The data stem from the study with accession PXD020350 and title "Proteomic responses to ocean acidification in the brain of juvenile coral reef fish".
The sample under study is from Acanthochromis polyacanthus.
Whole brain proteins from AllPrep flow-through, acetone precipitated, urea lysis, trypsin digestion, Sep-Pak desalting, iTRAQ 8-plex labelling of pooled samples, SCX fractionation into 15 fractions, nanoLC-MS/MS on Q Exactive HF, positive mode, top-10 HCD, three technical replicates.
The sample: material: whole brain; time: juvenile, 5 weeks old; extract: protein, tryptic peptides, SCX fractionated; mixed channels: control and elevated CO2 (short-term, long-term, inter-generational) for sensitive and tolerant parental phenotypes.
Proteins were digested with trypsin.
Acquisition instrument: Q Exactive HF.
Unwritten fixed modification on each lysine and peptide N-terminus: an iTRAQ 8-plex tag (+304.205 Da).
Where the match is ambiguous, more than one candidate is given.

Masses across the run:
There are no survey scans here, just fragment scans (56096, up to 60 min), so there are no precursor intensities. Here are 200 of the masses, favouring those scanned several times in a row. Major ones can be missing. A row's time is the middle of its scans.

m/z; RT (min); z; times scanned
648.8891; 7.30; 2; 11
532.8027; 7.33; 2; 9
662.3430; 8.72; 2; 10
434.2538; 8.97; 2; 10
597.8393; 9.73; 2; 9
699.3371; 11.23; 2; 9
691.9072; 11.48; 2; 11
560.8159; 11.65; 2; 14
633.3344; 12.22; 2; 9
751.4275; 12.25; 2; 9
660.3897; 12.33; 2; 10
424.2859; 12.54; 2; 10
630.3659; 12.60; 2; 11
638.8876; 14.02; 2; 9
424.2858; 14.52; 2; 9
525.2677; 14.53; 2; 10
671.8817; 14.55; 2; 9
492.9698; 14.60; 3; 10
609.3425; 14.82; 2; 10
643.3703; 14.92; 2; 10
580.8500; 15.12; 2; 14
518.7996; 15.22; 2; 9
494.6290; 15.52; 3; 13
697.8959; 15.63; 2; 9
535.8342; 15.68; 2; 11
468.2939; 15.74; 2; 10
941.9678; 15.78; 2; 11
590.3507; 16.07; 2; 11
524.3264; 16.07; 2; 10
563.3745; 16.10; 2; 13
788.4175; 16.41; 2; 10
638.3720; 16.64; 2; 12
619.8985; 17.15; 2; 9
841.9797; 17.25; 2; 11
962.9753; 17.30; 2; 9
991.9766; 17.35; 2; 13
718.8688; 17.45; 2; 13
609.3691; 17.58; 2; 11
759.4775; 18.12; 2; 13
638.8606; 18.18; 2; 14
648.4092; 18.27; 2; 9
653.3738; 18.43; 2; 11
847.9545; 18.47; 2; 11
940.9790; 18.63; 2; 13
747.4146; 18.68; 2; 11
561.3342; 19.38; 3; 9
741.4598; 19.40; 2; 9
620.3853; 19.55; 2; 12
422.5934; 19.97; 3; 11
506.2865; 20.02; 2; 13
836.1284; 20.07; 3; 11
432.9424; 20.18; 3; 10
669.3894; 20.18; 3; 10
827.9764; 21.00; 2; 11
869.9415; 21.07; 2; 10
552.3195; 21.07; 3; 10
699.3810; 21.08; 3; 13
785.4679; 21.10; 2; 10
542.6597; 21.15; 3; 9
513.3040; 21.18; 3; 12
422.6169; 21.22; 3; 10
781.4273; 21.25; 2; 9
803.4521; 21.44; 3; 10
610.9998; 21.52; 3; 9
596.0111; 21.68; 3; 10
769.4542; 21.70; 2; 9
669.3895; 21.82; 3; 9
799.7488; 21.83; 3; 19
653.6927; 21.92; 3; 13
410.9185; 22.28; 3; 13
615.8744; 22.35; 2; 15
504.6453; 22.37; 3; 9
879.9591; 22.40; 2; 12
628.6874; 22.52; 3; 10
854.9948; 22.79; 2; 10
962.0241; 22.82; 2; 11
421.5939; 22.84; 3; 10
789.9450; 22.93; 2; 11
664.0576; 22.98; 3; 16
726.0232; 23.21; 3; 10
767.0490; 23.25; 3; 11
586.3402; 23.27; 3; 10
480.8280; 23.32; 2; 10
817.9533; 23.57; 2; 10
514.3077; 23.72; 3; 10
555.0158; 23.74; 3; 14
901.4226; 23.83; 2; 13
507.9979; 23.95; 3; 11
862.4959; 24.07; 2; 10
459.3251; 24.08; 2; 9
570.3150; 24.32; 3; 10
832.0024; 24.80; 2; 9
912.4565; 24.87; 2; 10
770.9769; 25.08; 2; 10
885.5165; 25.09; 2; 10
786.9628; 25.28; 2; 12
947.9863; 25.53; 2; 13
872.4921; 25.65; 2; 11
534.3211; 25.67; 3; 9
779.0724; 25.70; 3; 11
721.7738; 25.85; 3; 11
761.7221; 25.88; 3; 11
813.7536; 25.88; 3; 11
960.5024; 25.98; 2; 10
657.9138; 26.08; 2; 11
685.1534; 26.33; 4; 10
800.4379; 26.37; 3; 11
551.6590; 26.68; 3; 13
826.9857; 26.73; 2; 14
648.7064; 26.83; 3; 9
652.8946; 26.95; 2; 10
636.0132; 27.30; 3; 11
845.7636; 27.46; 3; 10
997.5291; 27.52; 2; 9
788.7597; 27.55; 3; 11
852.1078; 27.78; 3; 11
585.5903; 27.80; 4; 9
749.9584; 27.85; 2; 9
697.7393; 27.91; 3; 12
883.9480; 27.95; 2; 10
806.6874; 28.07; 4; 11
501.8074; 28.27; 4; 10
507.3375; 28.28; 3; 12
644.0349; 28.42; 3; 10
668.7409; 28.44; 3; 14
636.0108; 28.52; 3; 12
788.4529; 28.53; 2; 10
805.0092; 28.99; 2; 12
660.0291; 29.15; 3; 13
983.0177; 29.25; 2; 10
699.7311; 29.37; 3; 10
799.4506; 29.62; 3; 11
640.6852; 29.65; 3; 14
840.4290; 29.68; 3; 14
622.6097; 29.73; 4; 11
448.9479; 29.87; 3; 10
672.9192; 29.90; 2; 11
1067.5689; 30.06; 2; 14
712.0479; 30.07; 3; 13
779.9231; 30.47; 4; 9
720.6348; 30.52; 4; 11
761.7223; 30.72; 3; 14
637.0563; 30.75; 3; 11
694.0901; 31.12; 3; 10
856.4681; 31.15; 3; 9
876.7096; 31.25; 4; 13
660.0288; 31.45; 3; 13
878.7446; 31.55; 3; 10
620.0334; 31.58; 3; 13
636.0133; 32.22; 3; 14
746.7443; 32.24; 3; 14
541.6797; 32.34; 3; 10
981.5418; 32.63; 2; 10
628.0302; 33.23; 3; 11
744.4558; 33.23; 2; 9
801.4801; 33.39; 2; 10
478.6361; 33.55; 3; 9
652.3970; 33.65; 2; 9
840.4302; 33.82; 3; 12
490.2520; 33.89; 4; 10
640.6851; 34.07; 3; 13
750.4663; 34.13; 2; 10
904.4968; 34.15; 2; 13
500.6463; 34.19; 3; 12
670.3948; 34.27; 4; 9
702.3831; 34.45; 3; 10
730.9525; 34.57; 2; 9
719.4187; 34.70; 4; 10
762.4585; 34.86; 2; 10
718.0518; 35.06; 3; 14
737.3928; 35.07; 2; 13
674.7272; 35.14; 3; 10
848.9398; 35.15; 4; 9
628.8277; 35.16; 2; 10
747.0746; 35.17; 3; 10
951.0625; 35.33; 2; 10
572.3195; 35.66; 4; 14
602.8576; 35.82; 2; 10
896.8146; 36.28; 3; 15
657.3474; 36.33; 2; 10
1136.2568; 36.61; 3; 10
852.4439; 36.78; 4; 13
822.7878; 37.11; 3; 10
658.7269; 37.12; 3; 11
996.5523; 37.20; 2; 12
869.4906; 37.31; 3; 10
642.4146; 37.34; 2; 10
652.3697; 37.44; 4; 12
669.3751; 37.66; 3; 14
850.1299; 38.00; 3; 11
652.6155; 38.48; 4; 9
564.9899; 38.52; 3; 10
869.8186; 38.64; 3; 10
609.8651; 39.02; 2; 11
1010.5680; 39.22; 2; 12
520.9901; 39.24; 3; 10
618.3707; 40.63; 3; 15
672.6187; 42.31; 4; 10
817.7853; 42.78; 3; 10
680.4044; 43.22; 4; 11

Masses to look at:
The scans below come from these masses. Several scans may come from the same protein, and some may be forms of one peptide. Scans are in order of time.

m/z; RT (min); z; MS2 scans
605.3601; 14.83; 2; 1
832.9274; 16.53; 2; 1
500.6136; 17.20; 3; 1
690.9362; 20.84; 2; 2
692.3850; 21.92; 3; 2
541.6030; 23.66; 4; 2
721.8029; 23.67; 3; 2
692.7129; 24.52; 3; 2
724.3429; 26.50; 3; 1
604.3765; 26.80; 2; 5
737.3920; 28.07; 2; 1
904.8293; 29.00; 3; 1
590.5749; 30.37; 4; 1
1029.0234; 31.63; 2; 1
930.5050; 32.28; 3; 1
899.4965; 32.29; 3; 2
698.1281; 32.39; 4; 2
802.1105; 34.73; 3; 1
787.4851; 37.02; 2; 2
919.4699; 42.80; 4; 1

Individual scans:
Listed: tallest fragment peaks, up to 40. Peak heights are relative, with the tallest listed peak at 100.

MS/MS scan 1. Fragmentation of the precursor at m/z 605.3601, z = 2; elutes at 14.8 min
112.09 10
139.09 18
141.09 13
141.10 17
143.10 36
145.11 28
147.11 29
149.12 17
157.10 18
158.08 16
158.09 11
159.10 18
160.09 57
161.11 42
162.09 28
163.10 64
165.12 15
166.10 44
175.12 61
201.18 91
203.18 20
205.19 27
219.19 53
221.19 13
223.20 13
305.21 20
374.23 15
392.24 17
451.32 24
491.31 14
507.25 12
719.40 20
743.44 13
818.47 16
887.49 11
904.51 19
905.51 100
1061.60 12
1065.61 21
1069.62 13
Annotation: 175.12 [y1], 507.25 [y5], 719.40 [y7], 818.47 [y8], 392.24 [b1], 491.31 [b2], 158.09 [y1-NH3], 112.09 [immonium R-NH3], 305.21 [cleaved tag]
Ranking:
#1 SVLVTGSSR (highly likely)
From: Zgc:110339 (A0A3Q1G4V0)

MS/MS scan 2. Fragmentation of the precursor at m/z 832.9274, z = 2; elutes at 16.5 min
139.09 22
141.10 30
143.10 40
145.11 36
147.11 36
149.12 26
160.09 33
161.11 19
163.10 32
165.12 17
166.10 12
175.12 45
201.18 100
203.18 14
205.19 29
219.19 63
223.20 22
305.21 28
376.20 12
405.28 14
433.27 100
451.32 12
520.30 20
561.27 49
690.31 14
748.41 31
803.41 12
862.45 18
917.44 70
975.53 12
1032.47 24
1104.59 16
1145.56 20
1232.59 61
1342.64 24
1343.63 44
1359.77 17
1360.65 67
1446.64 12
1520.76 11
Annotation: 175.12 [y1], 376.20 [y3], 561.27 [y5], 690.31 [y6], 803.41 [y7], 917.44 [y8], 1032.47 [y9], 1145.56 [y10], 1232.59 [y11], 433.27 [b1], 520.30 [b2], 748.41 [b4], 862.45 [b5], 975.53 [b6], 1104.59 [b7], 405.28 [a1], 305.21 [cleaved tag]
Ranking:
#1 QSLDNLEANSNR (almost certain)
From: Fibronectin type III and SPRY domain-containing protein 1 (A0A3Q1FJT2)

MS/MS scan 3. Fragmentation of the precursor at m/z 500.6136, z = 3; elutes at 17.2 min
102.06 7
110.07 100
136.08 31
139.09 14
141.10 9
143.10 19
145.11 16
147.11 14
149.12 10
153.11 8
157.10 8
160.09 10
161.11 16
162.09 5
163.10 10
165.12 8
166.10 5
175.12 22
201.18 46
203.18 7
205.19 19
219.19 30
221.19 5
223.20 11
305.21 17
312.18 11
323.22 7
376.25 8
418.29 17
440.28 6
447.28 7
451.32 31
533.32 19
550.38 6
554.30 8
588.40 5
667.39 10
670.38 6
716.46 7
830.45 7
Annotation: 175.12 [y1], 312.18 [y2], 554.30 [y4], 667.39 [y5], 830.45 [y6], 418.29 [b1], 533.32 [b2], 670.38 [b3], 102.06 [immonium E], 110.07 [immonium H], 136.08 [immonium Y], 305.21 [cleaved tag]
Ranking:
#1 IDHYILEHR (almost certain)
From: Fibronectin type III and SPRY domain-containing protein 1 (A0A3Q1FJT2)

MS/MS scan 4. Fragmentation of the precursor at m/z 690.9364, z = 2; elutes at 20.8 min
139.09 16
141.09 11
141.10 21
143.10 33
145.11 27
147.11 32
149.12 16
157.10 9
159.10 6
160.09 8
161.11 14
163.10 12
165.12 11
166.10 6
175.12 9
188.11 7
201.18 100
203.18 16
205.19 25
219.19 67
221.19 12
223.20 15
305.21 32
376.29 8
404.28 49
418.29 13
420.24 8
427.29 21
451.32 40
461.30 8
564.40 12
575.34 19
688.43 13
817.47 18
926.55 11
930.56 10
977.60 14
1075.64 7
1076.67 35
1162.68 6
Annotation: 451.32 [y1], 564.40 [y2], 404.28 [b1], 461.30 [b2], 575.34 [b3], 688.43 [b4], 817.47 [b5], 930.56 [b6], 305.21 [cleaved tag]
Ranking:
#1 VGNIEIK (almost certain)
From: Actin-related protein 2 (A0A3Q1G2Q4)

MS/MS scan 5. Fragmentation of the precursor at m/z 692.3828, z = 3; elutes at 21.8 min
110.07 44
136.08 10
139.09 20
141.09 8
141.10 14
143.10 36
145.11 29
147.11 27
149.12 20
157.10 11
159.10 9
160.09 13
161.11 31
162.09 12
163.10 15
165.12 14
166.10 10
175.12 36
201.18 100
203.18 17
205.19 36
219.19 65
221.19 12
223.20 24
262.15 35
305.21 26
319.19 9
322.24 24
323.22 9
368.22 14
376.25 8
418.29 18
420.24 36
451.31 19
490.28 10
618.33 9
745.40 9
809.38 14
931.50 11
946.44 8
Annotation: 175.12 [y1], 490.28 [y4], 809.38 [y7], 420.24 [b1], 745.40 [y7-CH4SO], 931.50 [y9-CH4SO]
Ranking:
#1 DIKDSVTM[+15.9949]APAFR (highly likely)
From: Fibronectin type III and SPRY domain-containing protein 1 (A0A3Q1FJT2)

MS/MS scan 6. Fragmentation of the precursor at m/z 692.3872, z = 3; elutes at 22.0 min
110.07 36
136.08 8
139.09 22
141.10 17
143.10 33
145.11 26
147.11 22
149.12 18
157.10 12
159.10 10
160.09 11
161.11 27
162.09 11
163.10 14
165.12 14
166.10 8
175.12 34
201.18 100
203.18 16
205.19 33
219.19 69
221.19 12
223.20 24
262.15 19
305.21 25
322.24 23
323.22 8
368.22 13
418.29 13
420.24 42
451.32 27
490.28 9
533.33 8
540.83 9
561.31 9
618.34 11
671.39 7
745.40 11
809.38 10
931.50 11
Same precursor as scan 5 and at about the same time. The peaks in common include scan 5's b1, y1, y4 and y7.
Annotation: 175.12 [y1], 490.28 [y4], 561.31 [y5], 809.38 [y7], 420.24 [b1], 533.33 [b2], 540.83 [b4++], 745.40 [y7-CH4SO], 931.50 [y9-CH4SO], 305.21 [cleaved tag]
Ranking:
#1 DIKDSVTM[+15.9949]APAFR (highly likely)
From: Fibronectin type III and SPRY domain-containing protein 1 (A0A3Q1FJT2)

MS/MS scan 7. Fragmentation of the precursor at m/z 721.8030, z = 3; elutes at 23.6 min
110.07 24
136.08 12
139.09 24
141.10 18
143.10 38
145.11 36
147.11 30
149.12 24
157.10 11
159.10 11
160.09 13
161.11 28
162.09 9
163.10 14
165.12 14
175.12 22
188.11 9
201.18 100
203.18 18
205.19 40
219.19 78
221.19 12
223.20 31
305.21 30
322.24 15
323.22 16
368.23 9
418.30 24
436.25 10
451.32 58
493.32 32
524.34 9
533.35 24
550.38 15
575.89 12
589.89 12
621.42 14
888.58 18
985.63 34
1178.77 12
Annotation: 451.32 [y1], 550.38 [y2], 621.42 [y3], 888.58 [y6], 985.63 [y7], 493.32 [y7++], 418.30 [b1], 533.35 [b4++], 1178.77 [b5], 589.89 [b5++], 524.34 [b4-H2O++], 436.25 [PPGLA internal], 305.21 [cleaved tag]
Ranking:
#1 LKQSLPPGLAVK (almost certain)
From: Large ribosomal subunit protein eL38 (A0A3Q1GG05)

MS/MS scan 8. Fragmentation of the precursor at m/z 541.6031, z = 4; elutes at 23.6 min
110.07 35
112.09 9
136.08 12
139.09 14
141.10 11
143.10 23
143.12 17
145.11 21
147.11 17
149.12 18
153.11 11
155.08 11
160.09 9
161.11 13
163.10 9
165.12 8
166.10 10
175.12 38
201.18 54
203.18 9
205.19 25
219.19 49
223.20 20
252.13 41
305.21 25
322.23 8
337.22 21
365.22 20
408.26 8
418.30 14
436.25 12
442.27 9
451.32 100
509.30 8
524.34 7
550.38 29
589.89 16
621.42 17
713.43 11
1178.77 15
Same neutral mass as scan 7, at another charge and at about the same time. The peaks in common include scan 7's b1, b5, b5++, y1, y2 and y3.
Annotation: 451.32 [y1], 550.38 [y2], 621.42 [y3], 418.30 [b1], 1178.77 [b5], 589.89 [b5++], 524.34 [b4-H2O++], 252.13 [PPG internal], 365.22 [LPPG internal], 436.25 [PPGLA internal], 305.21 [cleaved tag]
Ranking:
#1 LKQSLPPGLAVK (highly likely)
From: Large ribosomal subunit protein eL38 (A0A3Q1GG05)

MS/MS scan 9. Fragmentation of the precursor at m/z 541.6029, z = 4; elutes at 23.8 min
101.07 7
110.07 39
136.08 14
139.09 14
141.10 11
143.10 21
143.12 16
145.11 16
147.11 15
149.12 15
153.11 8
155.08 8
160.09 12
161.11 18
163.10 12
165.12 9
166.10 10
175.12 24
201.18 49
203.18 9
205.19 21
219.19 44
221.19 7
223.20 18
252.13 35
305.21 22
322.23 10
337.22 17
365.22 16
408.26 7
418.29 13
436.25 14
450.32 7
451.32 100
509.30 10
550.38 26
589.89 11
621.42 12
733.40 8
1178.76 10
Same precursor as scan 8 and at about the same time. The peaks in common include scan 8's b1, b5, b5++, y1, y2 and y3.
Annotation: 451.32 [y1], 550.38 [y2], 621.42 [y3], 418.29 [b1], 1178.76 [b5], 589.89 [b5++], 252.13 [PPG internal], 365.22 [LPPG internal], 436.25 [PPGLA internal], 101.07 [immonium Q], 305.21 [cleaved tag]
Ranking:
#1 LKQSLPPGLAVK (highly likely)
From: Large ribosomal subunit protein eL38 (A0A3Q1GG05)

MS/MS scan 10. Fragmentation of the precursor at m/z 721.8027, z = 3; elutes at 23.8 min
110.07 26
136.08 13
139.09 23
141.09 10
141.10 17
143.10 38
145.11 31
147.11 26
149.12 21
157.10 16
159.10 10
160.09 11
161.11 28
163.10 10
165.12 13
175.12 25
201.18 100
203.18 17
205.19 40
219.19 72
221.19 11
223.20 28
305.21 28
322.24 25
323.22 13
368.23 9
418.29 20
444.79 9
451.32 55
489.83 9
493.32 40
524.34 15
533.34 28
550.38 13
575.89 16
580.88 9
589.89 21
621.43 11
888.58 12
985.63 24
Same precursor as scan 7 and at about the same time. The peaks in common include that scan's b1, b4++, b5++, y1, y2, y6, y7 and y7++.
Annotation: 451.32 [y1], 550.38 [y2], 888.58 [y6], 444.79 [y6++], 985.63 [y7], 493.32 [y7++], 418.29 [b1], 489.83 [b3++], 533.34 [b4++], 589.89 [b5++], 524.34 [b4-H2O++], 580.88 [b5-H2O++], 305.21 [cleaved tag]
Ranking:
#1 LKQSLPPGLAVK (almost certain)
From: Large ribosomal subunit protein eL38 (A0A3Q1GG05)

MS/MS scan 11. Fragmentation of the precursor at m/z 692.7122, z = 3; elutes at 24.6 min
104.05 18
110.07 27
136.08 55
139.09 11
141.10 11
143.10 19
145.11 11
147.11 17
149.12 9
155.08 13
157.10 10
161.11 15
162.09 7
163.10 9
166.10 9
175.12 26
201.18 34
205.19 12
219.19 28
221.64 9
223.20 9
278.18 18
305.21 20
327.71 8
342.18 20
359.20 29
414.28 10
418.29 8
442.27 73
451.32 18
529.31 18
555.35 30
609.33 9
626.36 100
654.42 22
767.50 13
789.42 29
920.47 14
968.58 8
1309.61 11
Annotation: 175.12 [y1], 359.20 [y3], 529.31 [y5], 626.36 [y6], 789.42 [y7], 920.47 [y8], 1309.61 [y13], 442.27 [b1], 221.64 [b1++], 555.35 [b2], 278.18 [b2++], 654.42 [b3], 327.71 [b3++], 767.50 [b4], 968.58 [b7], 342.18 [y3-NH3], 609.33 [y6-NH3], 414.28 [a1], 155.08 [PG internal], 104.05 [immonium M], 110.07 [immonium H], 136.08 [immonium Y], 305.21 [cleaved tag]
Ranking:
#1 HIVLSGGSTMYPGLPSR (almost certain)
From: Actin-related protein 2 (A0A3Q1G2Q4)

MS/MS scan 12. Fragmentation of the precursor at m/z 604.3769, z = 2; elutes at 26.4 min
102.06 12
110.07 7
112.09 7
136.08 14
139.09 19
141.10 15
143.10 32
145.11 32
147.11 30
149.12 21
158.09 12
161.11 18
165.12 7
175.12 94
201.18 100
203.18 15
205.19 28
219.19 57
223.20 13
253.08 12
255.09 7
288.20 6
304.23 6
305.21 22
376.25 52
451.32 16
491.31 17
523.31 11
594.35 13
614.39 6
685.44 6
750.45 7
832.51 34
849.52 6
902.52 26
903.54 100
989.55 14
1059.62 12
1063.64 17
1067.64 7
Annotation: 175.12 [y1], 288.20 [y2], 614.39 [y6], 685.44 [y7], 832.51 [y8], 376.25 [b1], 523.31 [b2], 594.35 [b3], 750.45 [b5], 849.52 [b6], 158.09 [y1-NH3], 112.09 [immonium R-NH3], 305.21 [cleaved tag]
Ranking:
#1 AFAVGVALR (almost certain)
From: Fibronectin type III and SPRY domain-containing protein 1 (A0A3Q1FJT2)

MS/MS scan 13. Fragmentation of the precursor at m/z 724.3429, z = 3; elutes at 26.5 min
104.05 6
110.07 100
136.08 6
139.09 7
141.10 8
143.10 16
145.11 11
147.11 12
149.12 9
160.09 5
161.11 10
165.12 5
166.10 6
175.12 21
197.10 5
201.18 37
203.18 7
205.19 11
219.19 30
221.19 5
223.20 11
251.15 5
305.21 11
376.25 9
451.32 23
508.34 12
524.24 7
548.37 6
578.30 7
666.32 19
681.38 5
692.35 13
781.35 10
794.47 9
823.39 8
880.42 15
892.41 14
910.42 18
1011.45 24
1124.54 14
Annotation: 175.12 [y1], 666.32 [y5], 781.35 [y6], 880.42 [y7], 1011.45 [y8], 1124.54 [y9], 376.25 [b1], 578.30 [b3], 692.35 [b4], 823.39 [b5], 910.42 [b6], 524.24 [b7++], 892.41 [b6-H2O], 251.15 [HL internal], 104.05 [immonium M], 110.07 [immonium H], 305.21 [cleaved tag]
Ranking:
#1 ASDNMSHLMVDFSQER (almost certain)
From: Fibronectin type III and SPRY domain-containing protein 1 (A0A3Q1FJT2)

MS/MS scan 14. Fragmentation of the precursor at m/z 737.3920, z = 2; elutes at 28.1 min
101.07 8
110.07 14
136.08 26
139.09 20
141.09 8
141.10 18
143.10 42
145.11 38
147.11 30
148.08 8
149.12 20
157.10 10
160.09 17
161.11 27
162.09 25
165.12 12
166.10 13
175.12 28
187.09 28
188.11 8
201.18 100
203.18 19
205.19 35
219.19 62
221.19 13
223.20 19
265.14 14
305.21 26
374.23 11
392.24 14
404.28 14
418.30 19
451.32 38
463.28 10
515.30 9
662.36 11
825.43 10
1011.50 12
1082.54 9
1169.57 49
Annotation: 175.12 [y1], 515.30 [y5], 662.36 [y6], 825.43 [y7], 1011.50 [y8], 1082.54 [y9], 392.24 [b1], 463.28 [b2], 136.08 [immonium Y], 305.21 [cleaved tag]
Ranking:
#1 SAWYFGPVSR (highly likely)
From: V-crk avian sarcoma virus CT10 oncogene homolog-like (A0A3Q1FYT3)

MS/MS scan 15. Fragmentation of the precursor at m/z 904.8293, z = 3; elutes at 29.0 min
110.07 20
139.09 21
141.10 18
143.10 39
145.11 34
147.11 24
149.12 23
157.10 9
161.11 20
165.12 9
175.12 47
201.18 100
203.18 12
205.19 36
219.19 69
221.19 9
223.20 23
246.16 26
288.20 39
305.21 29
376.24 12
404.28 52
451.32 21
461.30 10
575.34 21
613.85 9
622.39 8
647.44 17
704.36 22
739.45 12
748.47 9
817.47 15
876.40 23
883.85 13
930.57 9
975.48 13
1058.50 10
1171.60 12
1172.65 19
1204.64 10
Against scan 4, the neutral mass is about 1331.61 Da heavier. The peaks in common include scan 4's b1, b2, b3, b5 and b6.
Annotation: 175.12 [y1], 288.20 [y2], 704.36 [y6], 876.40 [y8], 975.48 [y9], 404.28 [b1], 461.30 [b2], 575.34 [b3], 817.47 [b5], 930.57 [b6], 739.45 [b8++], 1171.60 [y11-CH4SO], 1204.64 [b17-NH3++], 305.21 [cleaved tag]
Ranking:
#1 VGNIEIKDLM[+15.9949]VGDEASELR (almost certain)
From: Actin-related protein 2 (A0A3Q1G2Q4)

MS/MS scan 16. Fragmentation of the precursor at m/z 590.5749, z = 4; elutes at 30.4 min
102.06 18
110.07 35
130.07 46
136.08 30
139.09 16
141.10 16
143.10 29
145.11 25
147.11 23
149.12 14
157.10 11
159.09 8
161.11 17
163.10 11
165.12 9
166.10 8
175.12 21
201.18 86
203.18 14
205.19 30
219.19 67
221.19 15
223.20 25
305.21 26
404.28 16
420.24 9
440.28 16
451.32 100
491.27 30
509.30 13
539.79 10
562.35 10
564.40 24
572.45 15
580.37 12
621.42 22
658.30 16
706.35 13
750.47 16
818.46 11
Annotation: 451.32 [y1], 564.40 [y2], 621.42 [y3], 750.47 [y4], 818.46 [b4], 491.27 [b5++], 539.79 [b6++], 706.35 [b8++], 102.06 [immonium E], 136.08 [immonium Y], 159.09 [immonium W], 305.21 [cleaved tag]
Ranking:
#1 IREDYPWM[+15.9949]VVEGIK (highly likely)
From: Fibronectin type III and SPRY domain-containing protein 1 (A0A3Q1FJT2)

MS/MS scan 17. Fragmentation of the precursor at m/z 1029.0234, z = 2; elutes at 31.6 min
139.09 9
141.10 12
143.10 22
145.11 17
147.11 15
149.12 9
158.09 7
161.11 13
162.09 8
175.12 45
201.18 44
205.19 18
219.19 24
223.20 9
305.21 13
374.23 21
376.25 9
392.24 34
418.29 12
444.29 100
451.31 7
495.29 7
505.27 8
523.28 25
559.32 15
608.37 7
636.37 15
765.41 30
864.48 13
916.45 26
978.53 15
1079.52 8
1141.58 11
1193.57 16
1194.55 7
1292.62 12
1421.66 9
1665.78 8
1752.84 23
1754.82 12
Annotation: 175.12 [y1], 444.29 [y4], 559.32 [y5], 916.45 [y8], 1079.52 [y9], 1193.57 [y10], 1292.62 [y11], 1421.66 [y12], 1665.78 [y14], 392.24 [b1], 523.28 [b2], 636.37 [b3], 765.41 [b4], 864.48 [b5], 978.53 [b6], 1141.58 [b7], 158.09 [y1-NH3], 505.27 [b2-H2O], 495.29 [a2], 608.37 [a3], 305.21 [cleaved tag]
Ranking:
#1 SMLEVNYPMEN[+0.9840]GIVR (almost certain)
From: Actin-related protein 2 (A0A3Q1G2Q4)

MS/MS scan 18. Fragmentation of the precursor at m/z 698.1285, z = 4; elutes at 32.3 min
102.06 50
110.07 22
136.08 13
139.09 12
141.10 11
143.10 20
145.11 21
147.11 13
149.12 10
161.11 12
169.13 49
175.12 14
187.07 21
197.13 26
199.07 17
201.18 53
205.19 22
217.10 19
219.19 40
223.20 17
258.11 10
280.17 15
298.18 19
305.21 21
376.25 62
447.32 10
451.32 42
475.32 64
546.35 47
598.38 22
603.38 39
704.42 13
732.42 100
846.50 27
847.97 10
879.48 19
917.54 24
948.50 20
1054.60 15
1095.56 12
Annotation: 451.32 [y1], 598.38 [y2], 846.50 [y4], 917.54 [y5], 1054.60 [y6], 847.97 [y12++], 376.25 [b1], 475.32 [b2], 546.35 [b3], 603.38 [b4], 732.42 [b5], 879.48 [b6], 1095.56 [b8], 948.50 [b7-H2O], 447.32 [a2], 704.42 [a5], 169.13 [PV-CO internal], 187.07 [GE internal], 197.13 [PV internal], 258.11 [AGE internal], 280.17 [PVT-H2O internal], 298.18 [PVT internal], 102.06 [immonium E], 110.07 [immonium H], 305.21 [cleaved tag]
Ranking:
#1 AVAGEFSEPVTLETHAFTFK (almost certain)
From: Fibronectin type III and SPRY domain-containing protein 1 (A0A3Q1FJT2)

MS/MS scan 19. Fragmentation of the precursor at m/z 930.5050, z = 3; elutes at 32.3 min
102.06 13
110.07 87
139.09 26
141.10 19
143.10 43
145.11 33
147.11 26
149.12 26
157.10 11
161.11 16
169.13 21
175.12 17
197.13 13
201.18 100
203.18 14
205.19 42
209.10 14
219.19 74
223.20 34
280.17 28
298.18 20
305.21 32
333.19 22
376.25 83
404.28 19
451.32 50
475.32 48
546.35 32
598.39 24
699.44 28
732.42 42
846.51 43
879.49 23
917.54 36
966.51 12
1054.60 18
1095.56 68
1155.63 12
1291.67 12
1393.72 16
Same neutral mass as scan 18, at another charge and at about the same time. Recurring here: that scan's b5, b6, b8, y1, y2, y4, y5 and y6.
Annotation: 451.32 [y1], 598.39 [y2], 699.44 [y3], 846.51 [y4], 917.54 [y5], 1054.60 [y6], 1155.63 [y7], 376.25 [b1], 475.32 [b2], 546.35 [b3], 732.42 [b5], 879.49 [b6], 966.51 [b7], 1095.56 [b8], 1291.67 [b10], 169.13 [PV-CO internal], 197.13 [PV internal], 209.10 [HA internal], 280.17 [PVT-H2O internal], 298.18 [PVT internal], 102.06 [immonium E], 110.07 [immonium H], 305.21 [cleaved tag]
Ranking:
#1 AVAGEFSEPVTLETHAFTFK (almost certain)
From: Fibronectin type III and SPRY domain-containing protein 1 (A0A3Q1FJT2)

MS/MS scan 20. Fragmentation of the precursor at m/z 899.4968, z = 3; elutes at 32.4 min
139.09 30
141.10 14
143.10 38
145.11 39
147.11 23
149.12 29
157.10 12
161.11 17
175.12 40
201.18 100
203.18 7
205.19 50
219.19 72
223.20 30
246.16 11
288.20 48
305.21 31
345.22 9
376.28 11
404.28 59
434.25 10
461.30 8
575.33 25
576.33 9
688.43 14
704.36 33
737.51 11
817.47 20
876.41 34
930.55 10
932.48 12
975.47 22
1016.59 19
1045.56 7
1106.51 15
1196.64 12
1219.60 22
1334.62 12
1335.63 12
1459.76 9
Compared with scan 15, the neutral mass is about 16.00 Da lighter. The peaks in common include scan 15's b2, b5, b6, y1, y2, y6, y8 and y9.
Annotation: 175.12 [y1], 288.20 [y2], 704.36 [y6], 876.41 [y8], 975.47 [y9], 1106.51 [y10], 1219.60 [y11], 1334.62 [y12], 404.28 [b1], 461.30 [b2], 688.43 [b4], 817.47 [b5], 930.55 [b6], 1196.64 [b17-NH3++], 376.28 [a1], 305.21 [cleaved tag], 1335.63 [y12 M+1]
Ranking:
#1 VGNIEIKDLMVGDEASELR (almost certain)
From: Actin-related protein 2 (A0A3Q1G2Q4)

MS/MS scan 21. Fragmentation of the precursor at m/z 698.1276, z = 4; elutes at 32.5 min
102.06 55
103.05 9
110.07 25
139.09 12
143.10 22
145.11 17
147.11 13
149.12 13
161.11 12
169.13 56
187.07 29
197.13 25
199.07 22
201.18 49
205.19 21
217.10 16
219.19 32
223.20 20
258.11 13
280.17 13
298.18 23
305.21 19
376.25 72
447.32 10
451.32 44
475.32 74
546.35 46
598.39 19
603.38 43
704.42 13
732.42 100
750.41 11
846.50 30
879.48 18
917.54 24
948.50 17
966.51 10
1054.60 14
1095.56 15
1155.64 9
The same precursor as scan 18 and at about the same time. Recurring here: that scan's b5, b6, b8, y1, y2, y4, y5 and y6.
Annotation: 451.32 [y1], 598.39 [y2], 846.50 [y4], 917.54 [y5], 1054.60 [y6], 1155.64 [y7], 376.25 [b1], 475.32 [b2], 546.35 [b3], 603.38 [b4], 732.42 [b5], 879.48 [b6], 966.51 [b7], 1095.56 [b8], 948.50 [b7-H2O], 447.32 [a2], 704.42 [a5], 169.13 [PV-CO internal], 187.07 [GE internal], 197.13 [PV internal], 258.11 [AGE internal], 280.17 [PVT-H2O internal], 298.18 [PVT internal], 102.06 [immonium E], 110.07 [immonium H], 305.21 [cleaved tag]
Ranking:
#1 AVAGEFSEPVTLETHAFTFK (almost certain)
From: Fibronectin type III and SPRY domain-containing protein 1 (A0A3Q1FJT2)

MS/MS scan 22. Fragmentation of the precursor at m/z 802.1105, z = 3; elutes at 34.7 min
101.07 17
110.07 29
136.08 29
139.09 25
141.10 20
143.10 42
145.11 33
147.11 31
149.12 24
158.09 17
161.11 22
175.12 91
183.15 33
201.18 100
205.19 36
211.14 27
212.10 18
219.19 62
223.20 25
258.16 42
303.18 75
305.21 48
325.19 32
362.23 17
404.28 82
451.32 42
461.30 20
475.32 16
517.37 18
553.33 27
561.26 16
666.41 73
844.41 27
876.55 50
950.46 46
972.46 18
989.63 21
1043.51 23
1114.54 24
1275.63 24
Annotation: 175.12 [y1], 844.41 [y8], 972.46 [y9], 1043.51 [y10], 1114.54 [y11], 553.33 [b2], 666.41 [b3], 876.55 [b5], 989.63 [b6], 158.09 [y1-NH3], 101.07 [immonium Q], 110.07 [immonium H], 305.21 [cleaved tag]
Ranking:
#1 TFLPLLQTAAAQSSGMGIHR via the M+1 peak (highly likely)
From: Zgc:110339 (A0A3Q1G4V0)

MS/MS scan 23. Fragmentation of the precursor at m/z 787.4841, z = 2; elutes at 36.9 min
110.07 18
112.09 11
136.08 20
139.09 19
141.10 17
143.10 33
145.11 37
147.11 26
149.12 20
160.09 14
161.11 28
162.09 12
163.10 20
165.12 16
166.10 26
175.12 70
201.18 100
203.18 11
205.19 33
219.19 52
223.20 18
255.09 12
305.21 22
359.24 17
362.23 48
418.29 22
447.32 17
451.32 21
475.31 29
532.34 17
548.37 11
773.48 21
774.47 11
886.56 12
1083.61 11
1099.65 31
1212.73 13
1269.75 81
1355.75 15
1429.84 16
Annotation: 175.12 [y1], 359.24 [y3], 1099.65 [y10], 1212.73 [y11], 362.23 [b1], 475.31 [b2], 532.34 [b3], 773.48 [b5], 886.56 [b6], 447.32 [a2], 112.09 [immonium R-NH3]
Ranking:
#1 GLGLQLVTELAR (almost certain)
From: Zgc:110339 (A0A3Q1G4V0)

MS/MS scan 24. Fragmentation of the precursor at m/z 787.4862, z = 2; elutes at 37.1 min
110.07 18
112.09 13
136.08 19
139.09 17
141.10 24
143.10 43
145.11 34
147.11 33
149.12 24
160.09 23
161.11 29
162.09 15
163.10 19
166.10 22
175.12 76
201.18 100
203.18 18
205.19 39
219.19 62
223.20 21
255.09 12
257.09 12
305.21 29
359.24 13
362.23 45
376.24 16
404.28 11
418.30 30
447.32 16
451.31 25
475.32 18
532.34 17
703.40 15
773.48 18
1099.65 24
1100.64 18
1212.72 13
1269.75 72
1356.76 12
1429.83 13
The same precursor as scan 23 and at about the same time. The peaks in common include that scan's b1, b2, b3, b5, y1, y3, y10 and y11.
Annotation: 175.12 [y1], 359.24 [y3], 1099.65 [y10], 1212.72 [y11], 362.23 [b1], 475.32 [b2], 532.34 [b3], 773.48 [b5], 447.32 [a2], 112.09 [immonium R-NH3], 305.21 [cleaved tag]
Ranking:
#1 GLGLQLVTELAR (highly likely)
From: Zgc:110339 (A0A3Q1G4V0)

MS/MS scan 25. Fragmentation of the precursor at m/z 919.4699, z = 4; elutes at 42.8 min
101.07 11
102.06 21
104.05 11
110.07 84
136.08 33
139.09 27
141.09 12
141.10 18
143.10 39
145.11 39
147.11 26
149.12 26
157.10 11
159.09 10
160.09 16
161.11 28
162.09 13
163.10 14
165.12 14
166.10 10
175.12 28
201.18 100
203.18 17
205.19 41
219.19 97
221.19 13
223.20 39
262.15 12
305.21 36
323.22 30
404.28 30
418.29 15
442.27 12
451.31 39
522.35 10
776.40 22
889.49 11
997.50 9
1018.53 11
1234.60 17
Annotation: 175.12 [y1], 404.28 [b1], 776.40 [b4], 889.49 [b5], 1018.53 [b6], 1234.60 [b8], 101.07 [immonium Q], 102.06 [immonium E], 104.05 [immonium M], 110.07 [immonium H], 305.21 [cleaved tag]
Ranking:
#1 VQEDLESEFTSLHSVLDEMKENMVTR (about even)
From: Fibronectin type III and SPRY domain-containing protein 1 (A0A3Q1FJT2), if the peptide is right

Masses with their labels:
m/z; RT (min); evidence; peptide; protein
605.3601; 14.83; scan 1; SVLVTGSSR; Zgc:110339 (A0A3Q1G4V0)
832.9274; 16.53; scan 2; QSLDNLEANSNR; Fibronectin type III and SPRY domain-containing protein 1 (A0A3Q1FJT2)
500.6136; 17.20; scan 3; IDHYILEHR; Fibronectin type III and SPRY domain-containing protein 1 (A0A3Q1FJT2)
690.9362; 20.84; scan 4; VGNIEIK; Actin-related protein 2 (A0A3Q1G2Q4)
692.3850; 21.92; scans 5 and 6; DIKDSVTM[+15.9949]APAFR; Fibronectin type III and SPRY domain-containing protein 1 (A0A3Q1FJT2)
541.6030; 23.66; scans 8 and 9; LKQSLPPGLAVK; Large ribosomal subunit protein eL38 (A0A3Q1GG05)
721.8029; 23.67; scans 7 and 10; LKQSLPPGLAVK; Large ribosomal subunit protein eL38 (A0A3Q1GG05)
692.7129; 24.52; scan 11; HIVLSGGSTMYPGLPSR; Actin-related protein 2 (A0A3Q1G2Q4)
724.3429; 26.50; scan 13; ASDNMSHLMVDFSQER; Fibronectin type III and SPRY domain-containing protein 1 (A0A3Q1FJT2)
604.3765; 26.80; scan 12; AFAVGVALR; Fibronectin type III and SPRY domain-containing protein 1 (A0A3Q1FJT2)
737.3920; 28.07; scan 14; SAWYFGPVSR; V-crk avian sarcoma virus CT10 oncogene homolog-like (A0A3Q1FYT3)
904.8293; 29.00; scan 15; VGNIEIKDLM[+15.9949]VGDEASELR; Actin-related protein 2 (A0A3Q1G2Q4)
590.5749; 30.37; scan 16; IREDYPWM[+15.9949]VVEGIK; Fibronectin type III and SPRY domain-containing protein 1 (A0A3Q1FJT2)
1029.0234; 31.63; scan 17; SMLEVNYPMEN[+0.9840]GIVR; Actin-related protein 2 (A0A3Q1G2Q4)
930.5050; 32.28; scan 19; AVAGEFSEPVTLETHAFTFK; Fibronectin type III and SPRY domain-containing protein 1 (A0A3Q1FJT2)
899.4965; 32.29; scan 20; VGNIEIKDLMVGDEASELR; Actin-related protein 2 (A0A3Q1G2Q4)
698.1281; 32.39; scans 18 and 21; AVAGEFSEPVTLETHAFTFK; Fibronectin type III and SPRY domain-containing protein 1 (A0A3Q1FJT2)
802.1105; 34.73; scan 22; TFLPLLQTAAAQSSGMGIHR via the M+1 peak; Zgc:110339 (A0A3Q1G4V0)
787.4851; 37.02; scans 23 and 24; GLGLQLVTELAR; Zgc:110339 (A0A3Q1G4V0)
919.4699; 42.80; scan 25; VQEDLESEFTSLHSVLDEMKENMVTR (uncertain); Fibronectin type III and SPRY domain-containing protein 1 (A0A3Q1FJT2), if the peptide is right

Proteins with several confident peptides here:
- Scans 1, 22, 23 and 24: 3 peptides of Zgc:110339 (A0A3Q1G4V0). These scans cover residues 8-28 and 128-147 of its 253 residues.
- Scans 2, 3, 5, 6, 12, 13, 16, 18, 19 and 21: 7 peptides of Fibronectin type III and SPRY domain-containing protein 1 (A0A3Q1FJT2). These scans cover residues 31-42, 119-131, 138-153, 195-203, 213-226, 252-271 and 365-373 of its 493 residues. Scan 25 may belong here too.
- Scans 4, 11, 15, 17 and 20: 4 peptides of Actin-related protein 2 (A0A3Q1G2Q4). These scans cover residues 47-80 and 300-316 of its 394 residues.